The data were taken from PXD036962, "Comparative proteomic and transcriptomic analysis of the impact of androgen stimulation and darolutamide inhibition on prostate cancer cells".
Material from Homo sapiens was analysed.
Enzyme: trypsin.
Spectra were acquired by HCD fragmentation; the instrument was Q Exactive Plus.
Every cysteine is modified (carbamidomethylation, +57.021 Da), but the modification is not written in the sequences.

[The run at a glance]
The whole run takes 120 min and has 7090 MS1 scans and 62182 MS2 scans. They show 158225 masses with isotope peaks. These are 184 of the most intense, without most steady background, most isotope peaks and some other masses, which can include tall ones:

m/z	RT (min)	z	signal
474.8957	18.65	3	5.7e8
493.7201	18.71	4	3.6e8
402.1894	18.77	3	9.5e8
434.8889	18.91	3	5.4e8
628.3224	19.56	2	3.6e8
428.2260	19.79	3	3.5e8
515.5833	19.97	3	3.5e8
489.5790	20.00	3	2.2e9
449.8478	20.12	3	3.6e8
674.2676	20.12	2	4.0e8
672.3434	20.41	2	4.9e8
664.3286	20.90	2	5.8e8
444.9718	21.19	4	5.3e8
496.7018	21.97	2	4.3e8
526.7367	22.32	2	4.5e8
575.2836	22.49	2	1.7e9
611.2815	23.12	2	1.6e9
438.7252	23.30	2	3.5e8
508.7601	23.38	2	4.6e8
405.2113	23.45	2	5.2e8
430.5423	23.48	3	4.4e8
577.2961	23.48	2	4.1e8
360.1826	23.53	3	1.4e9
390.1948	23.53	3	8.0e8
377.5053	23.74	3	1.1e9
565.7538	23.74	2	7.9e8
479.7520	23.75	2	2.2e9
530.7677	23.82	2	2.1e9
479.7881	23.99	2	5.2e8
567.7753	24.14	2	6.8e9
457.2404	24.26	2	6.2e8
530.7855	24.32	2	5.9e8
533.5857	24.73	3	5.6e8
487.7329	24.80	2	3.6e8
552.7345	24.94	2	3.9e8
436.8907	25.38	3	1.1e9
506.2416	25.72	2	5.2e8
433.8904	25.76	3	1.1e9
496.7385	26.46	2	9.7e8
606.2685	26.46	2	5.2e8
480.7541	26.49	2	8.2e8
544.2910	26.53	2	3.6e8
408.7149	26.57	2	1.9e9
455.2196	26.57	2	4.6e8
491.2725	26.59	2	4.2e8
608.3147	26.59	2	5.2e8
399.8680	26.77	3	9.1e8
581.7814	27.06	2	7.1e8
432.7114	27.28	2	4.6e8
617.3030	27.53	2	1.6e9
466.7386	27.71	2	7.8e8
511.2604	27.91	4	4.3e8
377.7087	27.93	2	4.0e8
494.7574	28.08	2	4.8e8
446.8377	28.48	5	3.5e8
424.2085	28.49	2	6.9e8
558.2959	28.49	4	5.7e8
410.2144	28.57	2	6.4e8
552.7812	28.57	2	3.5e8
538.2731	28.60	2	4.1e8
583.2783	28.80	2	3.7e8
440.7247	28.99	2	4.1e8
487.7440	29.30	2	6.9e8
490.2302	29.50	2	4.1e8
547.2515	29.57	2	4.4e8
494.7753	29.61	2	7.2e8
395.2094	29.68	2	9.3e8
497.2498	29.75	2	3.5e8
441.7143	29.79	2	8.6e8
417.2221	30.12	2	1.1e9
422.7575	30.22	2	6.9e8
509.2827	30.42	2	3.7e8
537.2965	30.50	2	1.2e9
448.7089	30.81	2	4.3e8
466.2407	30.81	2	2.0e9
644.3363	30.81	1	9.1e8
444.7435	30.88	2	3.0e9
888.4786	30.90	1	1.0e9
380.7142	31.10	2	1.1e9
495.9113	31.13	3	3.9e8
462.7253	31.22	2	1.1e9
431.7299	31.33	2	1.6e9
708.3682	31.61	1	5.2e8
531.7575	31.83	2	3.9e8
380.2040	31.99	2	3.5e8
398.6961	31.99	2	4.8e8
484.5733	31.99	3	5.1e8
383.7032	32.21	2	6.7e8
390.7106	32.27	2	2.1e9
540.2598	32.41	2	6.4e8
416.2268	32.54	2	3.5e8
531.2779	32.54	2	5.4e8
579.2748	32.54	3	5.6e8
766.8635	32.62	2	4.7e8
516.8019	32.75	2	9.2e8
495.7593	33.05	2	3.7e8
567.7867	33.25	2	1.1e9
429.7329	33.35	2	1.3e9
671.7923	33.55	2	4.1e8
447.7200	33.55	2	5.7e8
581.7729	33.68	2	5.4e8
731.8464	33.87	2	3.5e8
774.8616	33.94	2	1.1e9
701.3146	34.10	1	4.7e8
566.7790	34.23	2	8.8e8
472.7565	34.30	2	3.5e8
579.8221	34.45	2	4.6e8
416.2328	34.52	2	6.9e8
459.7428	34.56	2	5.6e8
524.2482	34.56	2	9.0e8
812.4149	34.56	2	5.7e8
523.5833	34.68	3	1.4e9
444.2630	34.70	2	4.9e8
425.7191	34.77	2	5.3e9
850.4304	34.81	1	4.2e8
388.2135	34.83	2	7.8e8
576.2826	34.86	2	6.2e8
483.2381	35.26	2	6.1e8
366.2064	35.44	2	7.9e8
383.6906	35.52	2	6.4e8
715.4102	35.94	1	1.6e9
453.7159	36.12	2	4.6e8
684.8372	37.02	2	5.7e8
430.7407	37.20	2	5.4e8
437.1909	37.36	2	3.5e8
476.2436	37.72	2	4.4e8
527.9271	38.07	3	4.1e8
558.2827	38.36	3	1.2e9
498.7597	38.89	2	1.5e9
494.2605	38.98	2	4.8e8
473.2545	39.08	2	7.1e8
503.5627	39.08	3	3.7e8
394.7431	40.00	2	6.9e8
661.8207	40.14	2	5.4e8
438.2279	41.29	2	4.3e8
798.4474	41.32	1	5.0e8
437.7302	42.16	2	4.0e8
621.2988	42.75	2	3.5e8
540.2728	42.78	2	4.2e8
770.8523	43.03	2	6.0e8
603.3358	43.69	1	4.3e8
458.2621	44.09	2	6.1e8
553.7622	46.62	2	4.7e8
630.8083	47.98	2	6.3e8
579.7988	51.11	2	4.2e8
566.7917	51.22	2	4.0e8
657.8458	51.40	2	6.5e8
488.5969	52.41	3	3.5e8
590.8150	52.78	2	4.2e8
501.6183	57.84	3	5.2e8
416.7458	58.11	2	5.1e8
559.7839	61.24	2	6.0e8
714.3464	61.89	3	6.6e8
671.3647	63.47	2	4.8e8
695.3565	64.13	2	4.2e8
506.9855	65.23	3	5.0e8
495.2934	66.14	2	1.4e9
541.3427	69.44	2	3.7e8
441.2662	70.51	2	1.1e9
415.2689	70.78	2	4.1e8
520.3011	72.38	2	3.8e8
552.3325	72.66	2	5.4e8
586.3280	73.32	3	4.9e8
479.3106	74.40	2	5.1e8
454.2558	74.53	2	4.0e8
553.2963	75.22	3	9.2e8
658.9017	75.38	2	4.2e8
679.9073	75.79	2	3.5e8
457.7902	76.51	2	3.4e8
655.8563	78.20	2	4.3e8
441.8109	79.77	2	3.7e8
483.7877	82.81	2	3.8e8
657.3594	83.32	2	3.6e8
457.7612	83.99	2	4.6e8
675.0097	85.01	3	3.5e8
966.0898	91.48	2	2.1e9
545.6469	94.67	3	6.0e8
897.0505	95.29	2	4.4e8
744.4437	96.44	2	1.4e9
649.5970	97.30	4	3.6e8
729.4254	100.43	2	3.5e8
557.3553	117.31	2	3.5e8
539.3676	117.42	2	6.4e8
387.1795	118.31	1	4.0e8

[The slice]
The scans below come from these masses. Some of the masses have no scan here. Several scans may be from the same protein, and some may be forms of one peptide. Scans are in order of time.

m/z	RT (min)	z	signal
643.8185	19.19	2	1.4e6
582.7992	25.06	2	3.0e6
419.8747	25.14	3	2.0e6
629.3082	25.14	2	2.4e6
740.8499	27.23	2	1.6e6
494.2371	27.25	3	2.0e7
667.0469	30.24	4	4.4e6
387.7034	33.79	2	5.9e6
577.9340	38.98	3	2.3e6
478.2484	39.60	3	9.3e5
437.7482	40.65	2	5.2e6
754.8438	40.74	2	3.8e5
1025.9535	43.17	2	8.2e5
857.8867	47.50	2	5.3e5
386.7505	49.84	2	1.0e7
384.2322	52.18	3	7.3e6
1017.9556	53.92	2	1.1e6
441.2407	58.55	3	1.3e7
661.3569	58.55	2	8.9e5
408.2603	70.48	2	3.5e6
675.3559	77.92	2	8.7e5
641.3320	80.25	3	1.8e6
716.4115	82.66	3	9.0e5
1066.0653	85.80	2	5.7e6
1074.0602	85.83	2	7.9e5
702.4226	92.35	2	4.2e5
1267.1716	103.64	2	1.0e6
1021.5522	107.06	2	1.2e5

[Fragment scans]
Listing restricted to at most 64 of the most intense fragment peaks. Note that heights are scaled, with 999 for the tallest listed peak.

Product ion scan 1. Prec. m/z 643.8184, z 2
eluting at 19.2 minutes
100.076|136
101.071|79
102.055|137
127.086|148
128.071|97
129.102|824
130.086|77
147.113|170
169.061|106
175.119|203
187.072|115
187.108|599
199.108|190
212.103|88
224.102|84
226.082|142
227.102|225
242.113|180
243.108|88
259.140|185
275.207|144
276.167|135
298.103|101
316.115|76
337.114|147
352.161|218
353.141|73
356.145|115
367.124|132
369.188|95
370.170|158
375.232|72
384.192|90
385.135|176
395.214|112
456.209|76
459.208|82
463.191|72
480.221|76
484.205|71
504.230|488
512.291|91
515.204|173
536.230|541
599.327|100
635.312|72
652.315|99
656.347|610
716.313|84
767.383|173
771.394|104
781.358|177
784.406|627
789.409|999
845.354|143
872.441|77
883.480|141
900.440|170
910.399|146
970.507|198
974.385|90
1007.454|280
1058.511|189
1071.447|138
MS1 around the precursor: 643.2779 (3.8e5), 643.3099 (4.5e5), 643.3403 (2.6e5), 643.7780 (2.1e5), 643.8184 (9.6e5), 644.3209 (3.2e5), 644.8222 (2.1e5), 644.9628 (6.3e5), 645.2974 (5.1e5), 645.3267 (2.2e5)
Fragment assignments: 100.076 = a1, 101.071 = immonium Q, 128.071 = b1, 129.102 = y1-H2O, 130.086 = y1-NH3, 147.113 = y1, 224.102 = b2-H2O, 242.113 = b2, 275.207 = y2, 352.161 = b3-H2O, 370.170 = b3, 480.221 = b4-H2O, 635.312 = prec-NH3++, 771.394 = y7-H2O, 789.409 = y7, 900.440 = y8-NH3
Rank 1: (fo)-VNQQPNTSDKK, probability 80% / none of these, probability 20%
Further peaks fit a co-eluting peptide: EGESVQGSHVTR (2+, m/z 643.31): 175.119 = y1, 187.072 = b2, 276.167 = y2, 316.115 = b3, 375.232 = y3, 512.291 = y4, 599.327 = y5, 656.347 = y6, 784.406 = y7, 883.480 = y8, 970.507 = y9

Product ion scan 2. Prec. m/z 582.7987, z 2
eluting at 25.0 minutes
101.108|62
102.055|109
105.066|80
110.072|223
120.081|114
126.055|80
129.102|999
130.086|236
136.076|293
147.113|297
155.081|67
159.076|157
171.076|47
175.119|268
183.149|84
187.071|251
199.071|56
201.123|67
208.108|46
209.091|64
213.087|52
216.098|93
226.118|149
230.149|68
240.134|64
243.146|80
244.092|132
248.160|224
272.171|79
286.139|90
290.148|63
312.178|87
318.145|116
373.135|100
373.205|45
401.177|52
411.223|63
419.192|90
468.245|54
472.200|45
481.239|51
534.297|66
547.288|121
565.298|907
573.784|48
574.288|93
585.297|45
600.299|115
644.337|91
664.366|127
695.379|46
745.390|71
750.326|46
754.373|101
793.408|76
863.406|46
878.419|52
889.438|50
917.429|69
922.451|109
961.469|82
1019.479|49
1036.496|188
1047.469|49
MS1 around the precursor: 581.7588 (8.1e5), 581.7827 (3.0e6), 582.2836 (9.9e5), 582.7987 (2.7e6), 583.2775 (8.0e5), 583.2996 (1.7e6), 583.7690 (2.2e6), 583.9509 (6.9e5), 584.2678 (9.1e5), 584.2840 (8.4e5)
Fragment assignments: 101.108 = a1, 102.055 = immonium E, 129.102 = y1-H2O, 130.086 = y1-NH3, 136.076 = immonium Y, 147.113 = y1, 155.081 = PG internal, 216.098 = NE-CO internal, 226.118 = b2-NH3, 230.149 = y2-H2O, 243.146 = b2, 244.092 = NE internal, 248.160 = y2, 318.145 = PGY internal, 373.135 = NEE internal, 411.223 = y3, 419.192 = PGYT internal, 468.245 = y4, 472.200 = NEEV internal, 547.288 = y5-H2O, 565.298 = y5, 574.288 = prec-NH3++, 600.299 = b5, 664.366 = y6, 754.373 = b7, 793.408 = y7, 889.438 = a8, 917.429 = b8, 922.451 = y8, 1036.496 = y9
Rank 1: KNEEVPGYTK, probability 99%

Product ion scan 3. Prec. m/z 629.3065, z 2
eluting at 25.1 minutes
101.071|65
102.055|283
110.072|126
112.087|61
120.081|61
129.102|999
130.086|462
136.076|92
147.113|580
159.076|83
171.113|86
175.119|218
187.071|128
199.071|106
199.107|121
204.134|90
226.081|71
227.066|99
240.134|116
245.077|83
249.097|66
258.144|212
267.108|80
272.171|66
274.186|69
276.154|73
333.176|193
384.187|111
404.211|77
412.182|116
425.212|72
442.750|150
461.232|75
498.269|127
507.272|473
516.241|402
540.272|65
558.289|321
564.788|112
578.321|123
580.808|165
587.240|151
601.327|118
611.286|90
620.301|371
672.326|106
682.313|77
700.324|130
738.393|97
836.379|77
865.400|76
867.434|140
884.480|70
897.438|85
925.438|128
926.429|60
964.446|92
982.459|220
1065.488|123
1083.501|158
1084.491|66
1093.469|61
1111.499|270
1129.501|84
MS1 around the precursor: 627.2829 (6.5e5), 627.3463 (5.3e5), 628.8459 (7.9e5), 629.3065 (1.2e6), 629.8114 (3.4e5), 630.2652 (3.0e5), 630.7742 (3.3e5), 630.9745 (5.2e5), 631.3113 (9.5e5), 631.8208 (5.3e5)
Fragment assignments: 102.055 = a1, 112.087 = immonium R-NH3, 129.102 = y1-H2O, 130.086 = y1-NH3, 147.113 = y1, 159.076 = EG-CO internal, 187.071 = EG internal, 227.066 = b2-H2O, 245.077 = b2, 258.144 = y2-H2O, 276.154 = y2, 333.176 = y3, 404.211 = y4, 412.182 = PGAGE internal, 442.750 = y9++, 461.232 = y5, 498.269 = y10-H2O++, 507.272 = y10++, 540.272 = y6-H2O, 558.289 = y6, 564.788 = y11++, 587.240 = b5, 620.301 = prec-H2O++, 672.326 = a6, 682.313 = b6-H2O, 700.324 = b6, 836.379 = b8-H2O, 897.438 = a9, 925.438 = b9, 964.446 = b10-H2O, 982.459 = b10, 1083.501 = a11, 1111.499 = b11
Rank 1: EDEGRLPGAGEK, probability 99%

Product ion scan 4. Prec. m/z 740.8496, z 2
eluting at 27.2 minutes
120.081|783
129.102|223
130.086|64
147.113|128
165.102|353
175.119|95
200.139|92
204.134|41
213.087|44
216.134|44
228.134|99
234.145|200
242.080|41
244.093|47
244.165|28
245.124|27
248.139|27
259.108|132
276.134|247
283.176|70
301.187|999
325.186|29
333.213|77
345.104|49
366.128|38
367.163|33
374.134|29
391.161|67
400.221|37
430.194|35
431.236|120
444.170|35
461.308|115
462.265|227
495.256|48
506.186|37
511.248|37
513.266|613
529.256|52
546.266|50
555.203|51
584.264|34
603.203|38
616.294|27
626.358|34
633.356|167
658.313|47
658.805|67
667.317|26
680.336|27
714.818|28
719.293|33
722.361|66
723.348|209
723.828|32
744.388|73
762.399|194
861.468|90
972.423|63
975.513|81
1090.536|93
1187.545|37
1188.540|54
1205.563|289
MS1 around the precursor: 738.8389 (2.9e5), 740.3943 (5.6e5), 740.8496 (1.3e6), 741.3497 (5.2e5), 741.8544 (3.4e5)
Fragment assignments: 120.081 = immonium F, 129.102 = y1-H2O, 130.086 = y1-NH3, 147.113 = y1, 216.134 = y2-H2O, 234.145 = y2, 244.093 = QD internal, 248.139 = a2, 259.108 = b2-NH3, 276.134 = b2, 333.213 = y3, 345.104 = DDN internal, 374.134 = b3-NH3, 391.161 = b3, 400.221 = GDKV internal, 430.194 = EGDK internal, 431.236 = y8++, 444.170 = DDNV internal, 461.308 = y4, 506.186 = b4, 603.203 = b5-NH3, 633.356 = y6, 658.313 = y12-H2O++, 658.805 = y12-NH3++, 667.317 = y12++, 719.293 = b6, 744.388 = y7-H2O, 762.399 = y7, 861.468 = y8, 975.513 = y9, 1090.536 = y10, 1187.545 = y11-H2O, 1188.540 = y11-NH3, 1205.563 = y11
Rank 1: FQDDNVEGDKVSK, probability 99%

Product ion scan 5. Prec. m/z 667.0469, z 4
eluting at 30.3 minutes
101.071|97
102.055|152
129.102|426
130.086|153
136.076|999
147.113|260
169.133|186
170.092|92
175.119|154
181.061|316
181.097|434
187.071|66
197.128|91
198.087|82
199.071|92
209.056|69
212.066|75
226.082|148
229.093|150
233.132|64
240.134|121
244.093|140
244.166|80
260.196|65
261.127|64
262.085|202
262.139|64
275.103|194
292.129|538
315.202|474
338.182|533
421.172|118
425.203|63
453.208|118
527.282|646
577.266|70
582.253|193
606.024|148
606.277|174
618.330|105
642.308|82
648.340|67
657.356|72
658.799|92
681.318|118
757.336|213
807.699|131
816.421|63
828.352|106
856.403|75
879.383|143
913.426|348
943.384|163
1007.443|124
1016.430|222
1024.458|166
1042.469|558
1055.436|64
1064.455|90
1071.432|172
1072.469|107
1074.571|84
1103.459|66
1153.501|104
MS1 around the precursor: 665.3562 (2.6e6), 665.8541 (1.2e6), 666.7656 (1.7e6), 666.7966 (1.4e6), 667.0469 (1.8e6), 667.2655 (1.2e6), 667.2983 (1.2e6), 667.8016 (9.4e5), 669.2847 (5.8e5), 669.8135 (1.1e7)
Fragment assignments: 101.071 = immonium Q, 102.055 = a1, 129.102 = y1-H2O, 130.086 = y1-NH3, 136.076 = immonium Y, 147.113 = y1, 226.082 = b2-H2O, 244.093 = b2, 262.139 = y2, 421.172 = b4-NH3, 425.203 = y3, 606.024 = y21++++, 606.277 = y21++++ M+1, 618.330 = y10++, 807.699 = y21+++, 1055.436 = b19-NH3++, 1064.455 = y18++, 1153.501 = y20-H2O++
Rank 1: ENPPVEDSSDEDDKRNQGNLYDK as its M+1 isotope, probability 85% / none of these, probability 15%

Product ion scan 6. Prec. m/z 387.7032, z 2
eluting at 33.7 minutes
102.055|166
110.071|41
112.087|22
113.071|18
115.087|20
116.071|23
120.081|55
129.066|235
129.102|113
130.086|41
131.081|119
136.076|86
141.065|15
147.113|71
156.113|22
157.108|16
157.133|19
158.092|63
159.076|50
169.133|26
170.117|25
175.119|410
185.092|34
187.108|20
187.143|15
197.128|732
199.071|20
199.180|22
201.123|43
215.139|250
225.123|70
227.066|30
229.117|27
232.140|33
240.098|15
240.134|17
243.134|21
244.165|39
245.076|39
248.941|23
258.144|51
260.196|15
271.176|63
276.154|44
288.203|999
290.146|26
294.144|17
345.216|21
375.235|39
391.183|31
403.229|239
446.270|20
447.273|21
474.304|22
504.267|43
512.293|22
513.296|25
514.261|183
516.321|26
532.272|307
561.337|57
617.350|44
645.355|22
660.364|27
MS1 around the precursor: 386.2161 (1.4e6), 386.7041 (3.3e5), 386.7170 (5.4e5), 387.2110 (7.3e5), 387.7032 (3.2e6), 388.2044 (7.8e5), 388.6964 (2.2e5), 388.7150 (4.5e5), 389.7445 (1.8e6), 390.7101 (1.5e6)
Fragment assignments: 102.055 = a1, 129.102 = y1-H2O, 130.086 = y1-NH3, 147.113 = y1, 215.139 = a2, 225.123 = b2-H2O, 243.134 = b2, 258.144 = y2-H2O, 276.154 = y2, 514.261 = y5-H2O, 532.272 = y5, 645.355 = y6
Rank 1: ELNAAEK, probability 85% / ELAQDAK, probability 5%

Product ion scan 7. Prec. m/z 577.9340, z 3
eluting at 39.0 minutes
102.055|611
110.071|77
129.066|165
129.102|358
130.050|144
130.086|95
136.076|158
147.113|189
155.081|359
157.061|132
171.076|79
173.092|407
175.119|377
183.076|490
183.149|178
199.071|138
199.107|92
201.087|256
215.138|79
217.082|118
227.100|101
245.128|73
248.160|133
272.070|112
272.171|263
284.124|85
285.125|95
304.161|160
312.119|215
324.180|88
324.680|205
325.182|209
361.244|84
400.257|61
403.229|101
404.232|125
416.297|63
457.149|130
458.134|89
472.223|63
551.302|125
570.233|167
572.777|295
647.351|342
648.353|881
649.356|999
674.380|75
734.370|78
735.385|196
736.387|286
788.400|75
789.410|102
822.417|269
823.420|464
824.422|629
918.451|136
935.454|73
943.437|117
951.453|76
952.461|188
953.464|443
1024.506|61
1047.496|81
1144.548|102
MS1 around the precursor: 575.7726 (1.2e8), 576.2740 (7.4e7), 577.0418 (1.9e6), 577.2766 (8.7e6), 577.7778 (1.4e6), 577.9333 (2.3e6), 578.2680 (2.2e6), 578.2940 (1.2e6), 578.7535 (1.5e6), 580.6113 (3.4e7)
Fragment assignments: 102.055 = immonium E, 129.102 = y1-H2O, 130.086 = y1-NH3, 147.113 = y1, 272.070 = b2-NH3, 416.297 = y3, 457.149 = b4-H2O, 458.134 = b4-NH3, 570.233 = b5-H2O, 572.777 = y9++, 674.380 = y5, 789.410 = y6, 918.451 = y7, 1047.496 = y8, 1144.548 = y9
Rank 1: QCADLPEEDEELRK, probability 90%

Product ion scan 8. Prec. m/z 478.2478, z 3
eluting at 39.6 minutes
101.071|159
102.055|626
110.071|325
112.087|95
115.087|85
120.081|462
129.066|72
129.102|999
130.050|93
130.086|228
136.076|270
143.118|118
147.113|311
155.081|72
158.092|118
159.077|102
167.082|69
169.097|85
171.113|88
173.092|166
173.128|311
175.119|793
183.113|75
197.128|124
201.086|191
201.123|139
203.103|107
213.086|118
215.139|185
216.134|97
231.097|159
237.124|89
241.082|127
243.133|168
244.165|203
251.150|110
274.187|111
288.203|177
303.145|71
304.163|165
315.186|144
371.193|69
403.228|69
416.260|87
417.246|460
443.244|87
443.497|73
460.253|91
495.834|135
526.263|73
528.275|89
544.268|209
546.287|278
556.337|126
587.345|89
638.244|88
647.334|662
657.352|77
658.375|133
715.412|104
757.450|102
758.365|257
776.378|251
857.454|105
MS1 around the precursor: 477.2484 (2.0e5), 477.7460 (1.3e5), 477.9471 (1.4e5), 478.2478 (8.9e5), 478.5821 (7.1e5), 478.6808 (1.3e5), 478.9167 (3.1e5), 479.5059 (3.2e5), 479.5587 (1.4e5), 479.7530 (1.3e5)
Fragment assignments: 101.071 = immonium Q, 102.055 = immonium E, 112.087 = immonium R-NH3, 158.092 = y1-NH3, 159.077 = b2, 175.119 = y1, 304.163 = y2, 371.193 = QEL internal, 417.246 = y3, 526.263 = b5-H2O, 528.275 = y4-H2O, 544.268 = b5, 546.287 = y4, 647.334 = y5, 657.352 = b6, 758.365 = y6-H2O, 776.378 = y6
Rank 1: ASKQELETELER, probability 99%

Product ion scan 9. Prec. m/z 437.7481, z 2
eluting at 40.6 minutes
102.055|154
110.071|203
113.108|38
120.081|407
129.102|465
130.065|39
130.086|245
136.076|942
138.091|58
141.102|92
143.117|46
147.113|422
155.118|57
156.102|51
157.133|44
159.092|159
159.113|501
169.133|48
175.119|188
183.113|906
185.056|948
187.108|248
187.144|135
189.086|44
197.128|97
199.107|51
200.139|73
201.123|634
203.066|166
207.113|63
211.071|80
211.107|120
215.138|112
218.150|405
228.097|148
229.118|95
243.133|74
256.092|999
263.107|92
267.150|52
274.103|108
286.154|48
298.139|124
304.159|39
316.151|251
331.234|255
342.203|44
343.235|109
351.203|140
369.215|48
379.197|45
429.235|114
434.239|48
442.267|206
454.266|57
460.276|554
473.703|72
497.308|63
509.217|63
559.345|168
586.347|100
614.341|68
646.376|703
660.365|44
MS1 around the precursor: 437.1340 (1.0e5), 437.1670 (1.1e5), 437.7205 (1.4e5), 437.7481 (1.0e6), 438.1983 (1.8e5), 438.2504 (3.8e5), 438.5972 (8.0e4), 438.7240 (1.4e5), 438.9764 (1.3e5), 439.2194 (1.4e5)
Fragment assignments: 102.055 = a1, 129.102 = y1-H2O, 130.086 = y1-NH3, 147.113 = y1, 200.139 = y2-H2O, 201.123 = a2, 211.107 = b2-H2O, 218.150 = y2, 229.118 = b2, 298.139 = b3-H2O, 316.151 = b3, 331.234 = y3, 342.203 = VEL internal, 429.235 = prec-NH3++, 442.267 = y4-H2O, 460.276 = y4, 559.345 = y5, 646.376 = y6
Rank 1: EVSVELAK, probability 99%

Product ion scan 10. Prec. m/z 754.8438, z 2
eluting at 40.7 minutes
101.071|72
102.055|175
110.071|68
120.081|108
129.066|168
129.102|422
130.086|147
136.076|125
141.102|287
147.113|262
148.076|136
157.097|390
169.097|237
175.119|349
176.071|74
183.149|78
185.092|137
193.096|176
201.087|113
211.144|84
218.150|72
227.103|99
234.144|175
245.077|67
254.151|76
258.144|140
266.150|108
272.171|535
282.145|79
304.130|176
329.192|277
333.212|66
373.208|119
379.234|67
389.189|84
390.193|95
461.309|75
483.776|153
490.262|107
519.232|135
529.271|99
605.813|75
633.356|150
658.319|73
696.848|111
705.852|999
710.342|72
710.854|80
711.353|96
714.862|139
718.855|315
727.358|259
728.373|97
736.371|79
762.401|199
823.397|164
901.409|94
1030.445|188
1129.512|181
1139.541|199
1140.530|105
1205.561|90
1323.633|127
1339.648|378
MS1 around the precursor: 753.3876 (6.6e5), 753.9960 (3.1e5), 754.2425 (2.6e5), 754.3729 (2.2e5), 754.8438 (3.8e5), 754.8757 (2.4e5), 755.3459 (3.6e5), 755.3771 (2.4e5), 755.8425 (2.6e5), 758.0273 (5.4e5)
Relative to scan 4, this peptide measures about 27.99 Da heavier. The peaks in common include scan 4's y1, y2, y3, y4, y6, y7 and y11. Moved by the same mass: scan 4's b2 to 304.130.
Fragment assignments: 101.071 = immonium Q, 102.055 = immonium E, 120.081 = immonium F, 129.102 = y1-H2O, 130.086 = y1-NH3, 147.113 = y1, 148.076 = a1, 176.071 = b1, 234.144 = y2, 304.130 = b2, 333.212 = y3, 461.309 = y4, 633.356 = y6, 762.401 = y7, 1205.561 = y11
Rank 1: (fo)-FQDDNVEGDKVSK, probability 90%

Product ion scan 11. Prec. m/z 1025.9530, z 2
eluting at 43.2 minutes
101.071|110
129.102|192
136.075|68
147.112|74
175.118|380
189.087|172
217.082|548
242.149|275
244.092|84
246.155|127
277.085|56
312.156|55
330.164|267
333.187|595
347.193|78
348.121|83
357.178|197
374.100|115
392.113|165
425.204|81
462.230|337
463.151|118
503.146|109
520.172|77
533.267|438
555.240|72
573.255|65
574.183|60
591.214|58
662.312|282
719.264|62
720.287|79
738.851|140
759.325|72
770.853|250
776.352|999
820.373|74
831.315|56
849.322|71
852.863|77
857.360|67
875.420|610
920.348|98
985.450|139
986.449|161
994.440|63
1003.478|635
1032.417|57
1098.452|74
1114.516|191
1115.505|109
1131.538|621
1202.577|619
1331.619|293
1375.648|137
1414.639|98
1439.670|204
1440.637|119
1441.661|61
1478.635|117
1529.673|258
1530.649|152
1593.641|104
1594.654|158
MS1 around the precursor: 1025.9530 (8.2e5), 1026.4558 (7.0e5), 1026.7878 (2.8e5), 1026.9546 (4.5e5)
Fragment assignments: 101.071 = immonium Q, 175.118 = y1, 189.087 = a2, 217.082 = b2, 242.149 = LQ internal, 244.092 = QD internal, 246.155 = y2, 277.085 = M(ox)E internal, 312.156 = b3-H2O, 330.164 = b3, 333.187 = y3, 348.121 = M(ox)EA internal, 357.178 = LQD internal, 374.100 = DM(ox)E-H2O internal, 392.113 = DM(ox)E internal, 462.230 = y4, 463.151 = DM(ox)EA internal, 520.172 = QDM(ox)E internal, 533.267 = y5, 555.240 = b5-H2O, 573.255 = b5, 662.312 = y6, 720.287 = b6, 759.325 = y7-NH3, 776.352 = y7, 831.315 = b7-H2O, 849.322 = b7, 852.863 = y15-NH3++, 875.420 = y8, 986.449 = y9-NH3, 1003.478 = y9, 1114.516 = y10-NH3, 1131.538 = y10, 1202.577 = y11, 1331.619 = y12, 1529.673 = y14-CH4SO
Rank 1: SELQDM(ox)EAQQVNEAESAR, probability 99%

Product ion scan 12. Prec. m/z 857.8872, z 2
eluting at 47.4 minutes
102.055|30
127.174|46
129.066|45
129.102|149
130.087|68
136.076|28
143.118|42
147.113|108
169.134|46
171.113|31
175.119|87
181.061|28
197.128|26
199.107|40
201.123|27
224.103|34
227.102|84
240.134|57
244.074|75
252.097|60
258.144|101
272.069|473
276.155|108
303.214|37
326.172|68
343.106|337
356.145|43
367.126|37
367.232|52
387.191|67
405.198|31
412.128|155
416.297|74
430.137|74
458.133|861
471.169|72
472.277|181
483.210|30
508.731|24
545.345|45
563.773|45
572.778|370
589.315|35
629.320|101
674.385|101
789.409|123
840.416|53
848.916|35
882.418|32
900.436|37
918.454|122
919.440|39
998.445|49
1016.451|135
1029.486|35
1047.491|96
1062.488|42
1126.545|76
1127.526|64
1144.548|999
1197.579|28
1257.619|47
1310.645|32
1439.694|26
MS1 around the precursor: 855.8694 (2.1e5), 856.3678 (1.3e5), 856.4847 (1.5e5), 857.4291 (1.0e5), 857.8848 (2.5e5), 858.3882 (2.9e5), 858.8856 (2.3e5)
Relative to scan 7, this peptide measures about 17.02 Da lighter. Recurring here: scan 7's y1, y3, y5, y6, y7, y8, y9 and y9++.
Fragment assignments: 102.055 = immonium E, 129.102 = y1-H2O, 130.087 = y1-NH3, 147.113 = y1, 199.107 = PE-CO internal, 227.102 = PE internal, 244.074 = a2, 272.069 = b2, 303.214 = y2, 326.172 = DLP internal, 343.106 = b3, 356.145 = PEE internal, 416.297 = y3, 430.137 = a4, 458.133 = b4, 471.169 = PEED internal, 545.345 = y4, 563.773 = y9-H2O++, 572.778 = y9++, 629.320 = y10++, 674.385 = y5, 789.409 = y6, 900.436 = y7-H2O, 918.454 = y7, 1029.486 = y8-H2O, 1047.491 = y8, 1126.545 = y9-H2O, 1127.526 = y9-NH3, 1144.548 = y9, 1257.619 = y10
Rank 1: (pyro)-QCADLPEEDEELRK, probability 99%

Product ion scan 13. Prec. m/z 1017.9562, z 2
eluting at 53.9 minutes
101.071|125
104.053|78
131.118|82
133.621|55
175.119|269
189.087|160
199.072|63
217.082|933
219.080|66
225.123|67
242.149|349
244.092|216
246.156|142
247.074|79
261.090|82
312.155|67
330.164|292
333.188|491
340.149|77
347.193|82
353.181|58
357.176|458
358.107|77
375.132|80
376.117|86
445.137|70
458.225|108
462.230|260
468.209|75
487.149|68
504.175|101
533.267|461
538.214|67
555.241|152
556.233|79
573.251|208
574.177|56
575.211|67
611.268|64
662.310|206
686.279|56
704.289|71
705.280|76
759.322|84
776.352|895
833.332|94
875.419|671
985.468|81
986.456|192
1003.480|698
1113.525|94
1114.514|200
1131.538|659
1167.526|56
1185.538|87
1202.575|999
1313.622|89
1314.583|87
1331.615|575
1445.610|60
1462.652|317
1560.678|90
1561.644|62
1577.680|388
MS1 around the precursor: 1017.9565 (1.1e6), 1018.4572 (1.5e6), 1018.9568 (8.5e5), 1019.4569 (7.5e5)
Compared with scan 11, the neutral mass is about 15.99 Da lighter. The peaks in common include scan 11's y5, y6, y7, y8, y9, y10, y11 and y12. Moved by the same mass: scan 11's b6 to 704.289, b7 to 833.332.
Fragment assignments: 101.071 = immonium Q, 104.053 = immonium M, 175.119 = y1, 189.087 = a2, 199.072 = b2-H2O, 217.082 = b2, 219.080 = DM-CO internal, 242.149 = LQ internal, 244.092 = QD internal, 246.156 = y2, 247.074 = DM internal, 261.090 = ME internal, 312.155 = b3-H2O, 330.164 = b3, 333.188 = y3, 357.176 = LQD internal, 358.107 = DME-H2O internal, 375.132 = QDM internal, 376.117 = DME internal, 458.225 = b4, 462.230 = y4, 504.175 = QDME internal, 533.267 = y5, 555.241 = b5-H2O, 573.251 = b5, 662.310 = y6, 686.279 = b6-H2O, 704.289 = b6, 759.322 = y7-NH3, 776.352 = y7, 833.332 = b7, 875.419 = y8, 985.468 = y9-H2O, 986.456 = y9-NH3, 1003.480 = y9, 1113.525 = y10-H2O, 1114.514 = y10-NH3, 1131.538 = y10, 1185.538 = y11-NH3, 1202.575 = y11, 1314.583 = y12-NH3, 1331.615 = y12, 1462.652 = y13, 1577.680 = y14
Rank 1: SELQDMEAQQVNEAESAR, probability 99%

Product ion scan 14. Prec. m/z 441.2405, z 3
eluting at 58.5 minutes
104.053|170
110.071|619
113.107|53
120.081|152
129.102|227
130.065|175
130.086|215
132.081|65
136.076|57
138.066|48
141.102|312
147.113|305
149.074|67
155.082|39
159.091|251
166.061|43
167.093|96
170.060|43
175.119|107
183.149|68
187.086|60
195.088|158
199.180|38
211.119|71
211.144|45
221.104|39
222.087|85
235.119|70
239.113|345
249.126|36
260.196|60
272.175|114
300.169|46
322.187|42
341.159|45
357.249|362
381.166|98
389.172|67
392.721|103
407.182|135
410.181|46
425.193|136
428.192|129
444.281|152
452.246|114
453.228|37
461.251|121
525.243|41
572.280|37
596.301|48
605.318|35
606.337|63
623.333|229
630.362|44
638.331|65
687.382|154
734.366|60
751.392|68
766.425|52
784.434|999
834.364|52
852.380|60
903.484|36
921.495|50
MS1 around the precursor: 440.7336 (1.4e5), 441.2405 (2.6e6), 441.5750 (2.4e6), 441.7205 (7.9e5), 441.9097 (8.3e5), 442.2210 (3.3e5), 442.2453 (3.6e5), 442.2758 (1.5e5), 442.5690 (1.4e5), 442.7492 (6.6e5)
Fragment assignments: 110.071 = immonium H, 129.102 = y1-H2O, 130.086 = y1-NH3, 147.113 = y1, 155.082 = PG internal, 159.091 = immonium W, 183.149 = PL-CO internal, 211.119 = TH-CO internal, 211.144 = PL internal, 221.104 = TH-H2O internal, 235.119 = HP internal, 239.113 = TH internal, 260.196 = y2, 272.175 = a2, 300.169 = b2, 341.159 = PGW internal, 357.249 = y3, 392.721 = y7++, 407.182 = WTH-H2O internal, 425.193 = WTH internal, 428.192 = PGWS internal, 444.281 = y4, 452.246 = y8-H2O++, 461.251 = y8++, 525.243 = PGWSP internal, 596.301 = y10-NH3++, 630.362 = y5, 638.331 = PGWSPL internal, 687.382 = y6, 766.425 = y7-H2O, 784.434 = y7, 903.484 = y8-H2O, 921.495 = y8
Rank 1: IWTHPGWSPLK, probability 99%

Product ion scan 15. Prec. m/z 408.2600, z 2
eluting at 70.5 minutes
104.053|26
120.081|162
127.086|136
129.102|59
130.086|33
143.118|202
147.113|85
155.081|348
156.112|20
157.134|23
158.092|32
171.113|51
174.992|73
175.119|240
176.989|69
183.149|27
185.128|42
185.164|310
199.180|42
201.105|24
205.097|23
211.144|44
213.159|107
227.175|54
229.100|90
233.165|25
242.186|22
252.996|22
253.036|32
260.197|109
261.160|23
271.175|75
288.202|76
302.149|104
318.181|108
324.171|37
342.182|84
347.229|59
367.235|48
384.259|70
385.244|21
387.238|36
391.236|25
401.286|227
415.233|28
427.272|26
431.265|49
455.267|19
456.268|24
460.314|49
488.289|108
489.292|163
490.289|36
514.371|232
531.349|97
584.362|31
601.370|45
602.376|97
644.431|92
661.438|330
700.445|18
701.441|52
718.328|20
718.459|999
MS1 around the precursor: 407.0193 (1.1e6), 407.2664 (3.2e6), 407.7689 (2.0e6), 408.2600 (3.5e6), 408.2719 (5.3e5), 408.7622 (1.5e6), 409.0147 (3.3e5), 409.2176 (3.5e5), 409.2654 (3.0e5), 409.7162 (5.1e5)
Fragment assignments: 120.081 = immonium F, 127.086 = a2, 155.081 = b2, 158.092 = y1-NH3, 175.119 = y1, 199.180 = IL-CO internal, 205.097 = GF internal, 227.175 = IL internal, 233.165 = FI-CO internal, 261.160 = FI internal, 271.175 = y2-NH3, 288.202 = y2, 302.149 = b3, 318.181 = GFI internal, 384.259 = y3-NH3, 387.238 = a4, 401.286 = y3, 415.233 = b4, 431.265 = GFIL internal, 514.371 = y4, 661.438 = y5, 718.459 = y6
Rank 1: PGFILLR, probability 99%

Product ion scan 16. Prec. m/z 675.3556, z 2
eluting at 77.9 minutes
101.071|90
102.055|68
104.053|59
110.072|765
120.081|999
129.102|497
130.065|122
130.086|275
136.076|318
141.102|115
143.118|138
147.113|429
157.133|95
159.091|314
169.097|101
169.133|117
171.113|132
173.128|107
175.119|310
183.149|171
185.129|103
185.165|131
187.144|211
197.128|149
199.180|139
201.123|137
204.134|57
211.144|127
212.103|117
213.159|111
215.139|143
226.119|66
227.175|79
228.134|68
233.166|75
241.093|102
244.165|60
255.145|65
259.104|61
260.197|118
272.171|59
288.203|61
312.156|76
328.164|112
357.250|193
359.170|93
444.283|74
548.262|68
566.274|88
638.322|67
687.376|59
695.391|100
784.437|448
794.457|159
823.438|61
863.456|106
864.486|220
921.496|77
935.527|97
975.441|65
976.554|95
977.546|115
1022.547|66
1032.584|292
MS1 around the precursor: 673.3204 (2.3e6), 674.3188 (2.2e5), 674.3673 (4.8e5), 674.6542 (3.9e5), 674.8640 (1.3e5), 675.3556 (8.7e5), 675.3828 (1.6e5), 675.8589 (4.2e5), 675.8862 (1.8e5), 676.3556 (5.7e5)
Relative to scan 14, the neutral mass is about 28.00 Da heavier. Recurring here: scan 14's y1, y2, y3, y4, y6, y7 and y8. Moved by the same mass: that scan's b2 to 328.164.
Fragment assignments: 110.072 = immonium H, 129.102 = y1-H2O, 130.086 = y1-NH3, 147.113 = y1, 159.091 = immonium W, 260.197 = y2, 328.164 = b2, 357.250 = y3, 444.283 = y4, 548.262 = b4-H2O, 566.274 = b4, 687.376 = y6, 784.437 = y7, 921.496 = y8, 975.441 = b8-H2O, 1022.547 = y9
Rank 1: (fo)-IWTHPGWSPLK, probability 85% / none of these, probability 15%

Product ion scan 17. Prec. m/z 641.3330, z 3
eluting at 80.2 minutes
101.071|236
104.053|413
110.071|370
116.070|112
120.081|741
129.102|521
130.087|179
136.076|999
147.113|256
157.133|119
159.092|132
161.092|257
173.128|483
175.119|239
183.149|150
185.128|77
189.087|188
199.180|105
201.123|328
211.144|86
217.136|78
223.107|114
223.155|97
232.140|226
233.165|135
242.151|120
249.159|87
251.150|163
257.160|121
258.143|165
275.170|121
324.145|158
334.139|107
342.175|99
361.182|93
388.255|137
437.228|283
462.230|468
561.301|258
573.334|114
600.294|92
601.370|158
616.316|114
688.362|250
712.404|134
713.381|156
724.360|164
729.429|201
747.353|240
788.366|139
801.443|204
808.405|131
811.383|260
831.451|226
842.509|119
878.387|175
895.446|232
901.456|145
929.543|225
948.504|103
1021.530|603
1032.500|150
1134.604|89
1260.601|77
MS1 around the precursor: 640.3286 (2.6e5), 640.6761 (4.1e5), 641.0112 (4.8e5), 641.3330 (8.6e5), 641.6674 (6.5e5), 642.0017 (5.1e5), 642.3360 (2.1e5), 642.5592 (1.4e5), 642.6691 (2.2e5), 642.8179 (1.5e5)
Fragment assignments: 110.071 = immonium H, 136.076 = immonium Y, 159.092 = immonium W, 161.092 = a2, 175.119 = y1, 189.087 = b2, 223.107 = y4-NH3++, 232.140 = y2, 334.139 = b3-H2O, 361.182 = y3, 437.228 = LWH internal, 462.230 = y4, 561.301 = y5, 600.294 = YLWH internal, 724.360 = y6, 788.366 = b6, 901.456 = b7, 1021.530 = y9, 1134.604 = y10
Rank 1: TSYLWHIPLSYVTEGR, probability 99%

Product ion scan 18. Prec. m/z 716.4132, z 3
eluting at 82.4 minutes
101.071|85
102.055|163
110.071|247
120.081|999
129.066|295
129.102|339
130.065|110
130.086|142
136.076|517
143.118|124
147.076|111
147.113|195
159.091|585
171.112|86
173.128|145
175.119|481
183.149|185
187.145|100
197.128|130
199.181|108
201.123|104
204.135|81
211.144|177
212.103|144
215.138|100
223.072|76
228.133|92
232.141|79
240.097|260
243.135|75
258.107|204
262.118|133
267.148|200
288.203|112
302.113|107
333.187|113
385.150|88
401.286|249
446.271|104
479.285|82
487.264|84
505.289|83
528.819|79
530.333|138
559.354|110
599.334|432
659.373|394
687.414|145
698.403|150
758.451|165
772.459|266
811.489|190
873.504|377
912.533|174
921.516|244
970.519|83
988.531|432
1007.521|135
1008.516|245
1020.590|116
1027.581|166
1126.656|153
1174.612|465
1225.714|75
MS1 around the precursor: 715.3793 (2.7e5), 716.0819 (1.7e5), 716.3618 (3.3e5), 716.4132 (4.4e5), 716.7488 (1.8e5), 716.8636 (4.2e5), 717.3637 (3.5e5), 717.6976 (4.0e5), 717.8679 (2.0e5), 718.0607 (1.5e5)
Fragment assignments: 101.071 = immonium Q, 102.055 = immonium E, 136.076 = immonium Y, 175.119 = y1, 232.141 = y2, 333.187 = y3, 446.271 = y4, 505.289 = b10-H2O++, 559.354 = y5, 687.414 = y6, 758.451 = y7, 921.516 = y8, 1020.590 = y9, 1027.581 = b10, 1126.656 = b11, 1225.714 = b12
Rank 1: KGIIINETSAVVYAQLLTGR as its M+1 isotope, probability 99%

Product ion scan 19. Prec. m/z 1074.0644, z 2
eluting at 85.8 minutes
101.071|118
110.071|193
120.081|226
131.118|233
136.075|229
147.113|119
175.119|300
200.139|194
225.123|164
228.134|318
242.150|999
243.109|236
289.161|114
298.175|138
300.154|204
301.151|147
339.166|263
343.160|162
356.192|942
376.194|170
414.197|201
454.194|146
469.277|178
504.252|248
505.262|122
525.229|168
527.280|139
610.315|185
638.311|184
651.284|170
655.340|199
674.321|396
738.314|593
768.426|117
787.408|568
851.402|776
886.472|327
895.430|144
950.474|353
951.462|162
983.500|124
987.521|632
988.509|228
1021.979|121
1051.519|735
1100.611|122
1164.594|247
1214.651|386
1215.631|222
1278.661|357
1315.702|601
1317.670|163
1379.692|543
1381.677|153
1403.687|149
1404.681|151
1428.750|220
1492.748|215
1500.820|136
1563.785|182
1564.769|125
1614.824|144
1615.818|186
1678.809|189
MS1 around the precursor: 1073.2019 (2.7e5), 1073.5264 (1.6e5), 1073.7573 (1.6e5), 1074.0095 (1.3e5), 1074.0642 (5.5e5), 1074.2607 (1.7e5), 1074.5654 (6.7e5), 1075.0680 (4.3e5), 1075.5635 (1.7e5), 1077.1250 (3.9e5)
Fragment assignments: 101.071 = immonium Q, 175.119 = y1, 200.139 = NL-CO internal, 225.123 = b2-NH3, 228.134 = NL internal, 242.150 = b2, 243.109 = QN internal, 289.161 = y2, 300.154 = LDA internal, 339.166 = b3-NH3, 343.160 = NLD internal, 356.192 = b3, 376.194 = y3, 414.197 = NLDA internal, 469.277 = b4, 504.252 = y4, 638.311 = b6-NH3, 651.284 = y5, 655.340 = b6, 674.321 = y6-CH4SO, 738.314 = y6, 768.426 = b7, 787.408 = y7-CH4SO, 851.402 = y7, 886.472 = y8-CH4SO, 950.474 = y8, 987.521 = y9-CH4SO, 1051.519 = y9, 1100.611 = y10-CH4SO, 1164.594 = y10, 1214.651 = y11-CH4SO, 1315.702 = y12-CH4SO, 1379.692 = y12
Rank 1: LQNLDALTNLTVLSM(ox)QSNR, probability 99%

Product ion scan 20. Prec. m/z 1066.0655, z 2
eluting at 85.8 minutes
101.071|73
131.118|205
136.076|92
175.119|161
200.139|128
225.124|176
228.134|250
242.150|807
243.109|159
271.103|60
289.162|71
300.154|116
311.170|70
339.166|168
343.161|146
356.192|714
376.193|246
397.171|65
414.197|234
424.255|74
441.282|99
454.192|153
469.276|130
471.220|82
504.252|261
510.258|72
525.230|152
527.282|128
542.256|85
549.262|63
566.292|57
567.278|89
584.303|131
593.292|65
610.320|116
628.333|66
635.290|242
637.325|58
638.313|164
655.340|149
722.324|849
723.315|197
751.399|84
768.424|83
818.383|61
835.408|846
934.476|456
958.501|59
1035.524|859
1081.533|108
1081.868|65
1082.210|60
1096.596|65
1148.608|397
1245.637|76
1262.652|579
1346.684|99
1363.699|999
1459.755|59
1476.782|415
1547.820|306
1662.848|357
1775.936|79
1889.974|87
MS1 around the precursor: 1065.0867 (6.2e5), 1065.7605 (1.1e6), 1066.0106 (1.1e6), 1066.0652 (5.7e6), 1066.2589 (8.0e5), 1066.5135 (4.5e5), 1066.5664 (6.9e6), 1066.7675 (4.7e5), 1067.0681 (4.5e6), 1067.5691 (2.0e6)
Relative to scan 19, this peptide measures about 16.00 Da lighter. The peaks in common include scan 19's b3, b4, b6, b7, y1, y2, y3 and y4. Moved by the same mass: that scan's y5 to 635.290, y6 to 722.324, y7 to 835.408, y8 to 934.476, y9 to 1035.524.
Fragment assignments: 101.071 = immonium Q, 175.119 = y1, 200.139 = NL-CO internal, 225.124 = b2-NH3, 228.134 = NL internal, 242.150 = b2, 243.109 = QN internal, 289.162 = y2, 300.154 = LDA internal, 339.166 = b3-NH3, 343.161 = NLD internal, 356.192 = b3, 376.193 = y3, 414.197 = NLDA internal, 441.282 = a4, 469.276 = b4, 471.220 = QNLD internal, 504.252 = y4, 566.292 = b5-H2O, 567.278 = b5-NH3, 584.303 = b5, 635.290 = y5, 637.325 = b6-H2O, 638.313 = b6-NH3, 655.340 = b6, 722.324 = y6, 751.399 = b7-NH3, 768.424 = b7, 818.383 = y7-NH3, 835.408 = y7, 934.476 = y8, 1035.524 = y9, 1096.596 = b10, 1148.608 = y10, 1262.652 = y11, 1346.684 = y12-NH3, 1363.699 = y12, 1459.755 = y13-NH3, 1476.782 = y13, 1547.820 = y14, 1662.848 = y15, 1775.936 = y16, 1889.974 = y17
Rank 1: LQNLDALTNLTVLSMQSNR, probability 99%

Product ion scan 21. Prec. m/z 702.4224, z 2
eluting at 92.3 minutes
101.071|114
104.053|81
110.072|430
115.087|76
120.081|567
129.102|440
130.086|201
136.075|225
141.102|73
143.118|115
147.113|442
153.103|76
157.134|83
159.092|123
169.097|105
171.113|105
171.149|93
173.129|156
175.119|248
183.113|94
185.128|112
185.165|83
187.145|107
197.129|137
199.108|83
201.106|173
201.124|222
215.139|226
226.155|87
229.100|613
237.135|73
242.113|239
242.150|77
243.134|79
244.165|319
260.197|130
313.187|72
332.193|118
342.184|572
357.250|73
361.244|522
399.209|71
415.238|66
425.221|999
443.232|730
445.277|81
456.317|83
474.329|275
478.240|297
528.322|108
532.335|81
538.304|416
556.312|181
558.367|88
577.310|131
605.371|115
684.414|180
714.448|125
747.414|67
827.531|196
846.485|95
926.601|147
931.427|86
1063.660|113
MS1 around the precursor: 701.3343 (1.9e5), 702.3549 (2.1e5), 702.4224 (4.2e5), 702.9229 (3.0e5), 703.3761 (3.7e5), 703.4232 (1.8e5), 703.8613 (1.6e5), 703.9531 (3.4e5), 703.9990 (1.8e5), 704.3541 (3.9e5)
Fragment assignments: 101.071 = immonium Q, 110.072 = immonium H, 129.102 = y1-H2O, 130.086 = y1-NH3, 147.113 = y1, 242.113 = b2, 313.187 = a3, 332.193 = y3, 415.238 = b8-NH3++, 445.277 = y4, 478.240 = b4, 528.322 = b10-NH3++, 532.335 = y10++, 558.367 = y5, 577.310 = b5, 714.448 = y7, 747.414 = b7, 827.531 = y8, 846.485 = b8, 926.601 = y9, 1063.660 = y10
Rank 1: (fo)-VNVHVLGVLLGQK, probability 70% / none of these, probability 30%

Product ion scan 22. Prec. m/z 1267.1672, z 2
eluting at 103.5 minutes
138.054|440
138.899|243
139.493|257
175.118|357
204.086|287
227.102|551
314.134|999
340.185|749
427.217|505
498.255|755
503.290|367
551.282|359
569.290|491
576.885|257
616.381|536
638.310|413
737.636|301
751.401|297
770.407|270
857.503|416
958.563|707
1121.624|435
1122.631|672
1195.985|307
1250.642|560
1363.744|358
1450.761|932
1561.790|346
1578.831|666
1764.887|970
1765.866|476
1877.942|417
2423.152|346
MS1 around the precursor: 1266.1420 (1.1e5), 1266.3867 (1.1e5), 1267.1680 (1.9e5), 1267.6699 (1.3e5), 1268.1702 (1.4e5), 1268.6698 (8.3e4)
Fragment assignments: 175.118 = y1, 227.102 = PE internal, 314.134 = b3, 340.185 = PEI internal, 427.217 = b4, 498.255 = b5, 503.290 = y4, 551.282 = b6-H2O, 569.290 = b6, 616.381 = y5, 638.310 = b7-H2O, 751.401 = b8-H2O, 857.503 = y7, 958.563 = y8, 1121.624 = y9, 1250.642 = y10, 1363.744 = y11, 1450.761 = y12, 1561.790 = y13-NH3, 1578.831 = y13, 1764.887 = y14
Rank 1: SPEIAASLWQSLEYTQILQTVR, probability 99%

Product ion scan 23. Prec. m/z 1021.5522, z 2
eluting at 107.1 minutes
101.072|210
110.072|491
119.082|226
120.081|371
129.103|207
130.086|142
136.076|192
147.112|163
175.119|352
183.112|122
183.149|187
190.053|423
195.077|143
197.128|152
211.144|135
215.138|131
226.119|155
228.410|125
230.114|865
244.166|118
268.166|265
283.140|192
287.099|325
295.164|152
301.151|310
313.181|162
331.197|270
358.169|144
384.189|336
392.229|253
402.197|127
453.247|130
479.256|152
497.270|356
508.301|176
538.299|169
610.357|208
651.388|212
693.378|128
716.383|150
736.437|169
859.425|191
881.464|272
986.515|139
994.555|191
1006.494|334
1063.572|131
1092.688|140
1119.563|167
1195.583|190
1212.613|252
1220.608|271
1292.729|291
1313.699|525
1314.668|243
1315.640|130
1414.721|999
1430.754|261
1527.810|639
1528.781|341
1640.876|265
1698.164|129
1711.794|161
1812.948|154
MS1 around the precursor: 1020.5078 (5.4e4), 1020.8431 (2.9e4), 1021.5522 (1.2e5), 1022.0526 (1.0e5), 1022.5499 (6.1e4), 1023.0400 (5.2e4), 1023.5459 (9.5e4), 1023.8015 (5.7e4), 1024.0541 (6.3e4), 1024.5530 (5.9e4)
Fragment assignments: 101.072 = immonium Q, 136.076 = immonium Y, 175.119 = y1, 197.128 = TL-H2O internal, 215.138 = TL internal, 230.114 = b2, 283.140 = b3-H2O, 301.151 = b3, 384.189 = b4-H2O, 402.197 = b4, 497.270 = b5-H2O, 538.299 = y4, 610.357 = b6-H2O, 651.388 = y5, 881.464 = y7, 994.555 = y8, 1195.583 = y9-NH3, 1212.613 = y9, 1313.699 = y10, 1414.721 = y11, 1527.810 = y12, 1640.876 = y13, 1812.948 = y15
Rank 1: TQATLLTTW(diox)LTELYLSR, probability 90%

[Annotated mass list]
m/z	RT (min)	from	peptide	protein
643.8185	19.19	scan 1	(fo)-VNQQPNTSDKK (uncertain)	USP14, if the peptide is right
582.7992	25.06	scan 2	KNEEVPGYTK	XRN1
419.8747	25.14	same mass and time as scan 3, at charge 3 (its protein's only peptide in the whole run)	EDEGRLPGAGEK	CTDSPL (rests on one peptide)
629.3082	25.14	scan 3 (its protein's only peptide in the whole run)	EDEGRLPGAGEK	CTDSPL (rests on one peptide)
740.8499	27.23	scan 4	FQDDNVEGDKVSK	NUP205
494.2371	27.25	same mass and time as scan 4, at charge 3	FQDDNVEGDKVSK	NUP205
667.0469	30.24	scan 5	ENPPVEDSSDEDDKRNQGNLYDK as its M+1 isotope	STT3B
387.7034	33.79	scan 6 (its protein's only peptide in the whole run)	ELNAAEK	SOX18 (rests on one peptide)
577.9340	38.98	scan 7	QCADLPEEDEELRK	VPS18
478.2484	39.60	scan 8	ASKQELETELER	GOLGA5
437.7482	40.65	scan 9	EVSVELAK	TELO2
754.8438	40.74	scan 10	(fo)-FQDDNVEGDKVSK	NUP205
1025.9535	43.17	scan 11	SELQDM(ox)EAQQVNEAESAR	GOLGA5
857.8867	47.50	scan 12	(pyro)-QCADLPEEDEELRK	VPS18
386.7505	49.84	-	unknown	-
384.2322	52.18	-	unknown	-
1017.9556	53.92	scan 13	SELQDMEAQQVNEAESAR	GOLGA5
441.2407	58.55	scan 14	IWTHPGWSPLK	PRPF4
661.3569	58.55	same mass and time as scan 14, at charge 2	IWTHPGWSPLK	PRPF4
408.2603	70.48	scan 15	PGFILLR	TELO2
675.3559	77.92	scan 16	(fo)-IWTHPGWSPLK	PRPF4
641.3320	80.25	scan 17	TSYLWHIPLSYVTEGR	LNPEP
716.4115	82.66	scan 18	KGIIINETSAVVYAQLLTGR as its M+1 isotope	XRN1
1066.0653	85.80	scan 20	LQNLDALTNLTVLSMQSNR	PPP1R7
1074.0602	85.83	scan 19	LQNLDALTNLTVLSM(ox)QSNR	PPP1R7
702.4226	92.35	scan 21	(fo)-VNVHVLGVLLGQK (uncertain)	SKIC3, if the peptide is right
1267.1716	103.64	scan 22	SPEIAASLWQSLEYTQILQTVR	NUP205
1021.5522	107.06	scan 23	TQATLLTTW(diox)LTELYLSR	VPS18

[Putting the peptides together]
- Scans 2 and 18: 2 peptides of 5'-3' exoribonuclease 1 (XRN1, Q8IZH2). These scans cover residues 785-804 and 962-971 of its 1706 residues.
- Scans 4, 10 and 22: 2 peptides of Nuclear pore complex protein Nup205 (NUP205, Q92621). These scans cover residues 656-677 and 1733-1745 of its 2012 residues.
- Scans 7, 12 and 23: 2 peptides of Vacuolar protein sorting-associated protein 18 homolog (VPS18, Q9P253). These scans cover residues 486-502 and 740-753 of its 973 residues.
- Scans 8, 11 and 13: 2 peptides of Golgin subfamily A member 5 (GOLGA5, Q8TBA6). These scans cover residues 494-511 and 526-537 of its 731 residues.
- Scans 9 and 15: 2 peptides of Telomere length regulation protein TEL2 homolog (TELO2, Q9Y4R8). These scans cover residues 147-153 and 551-558 of its 837 residues.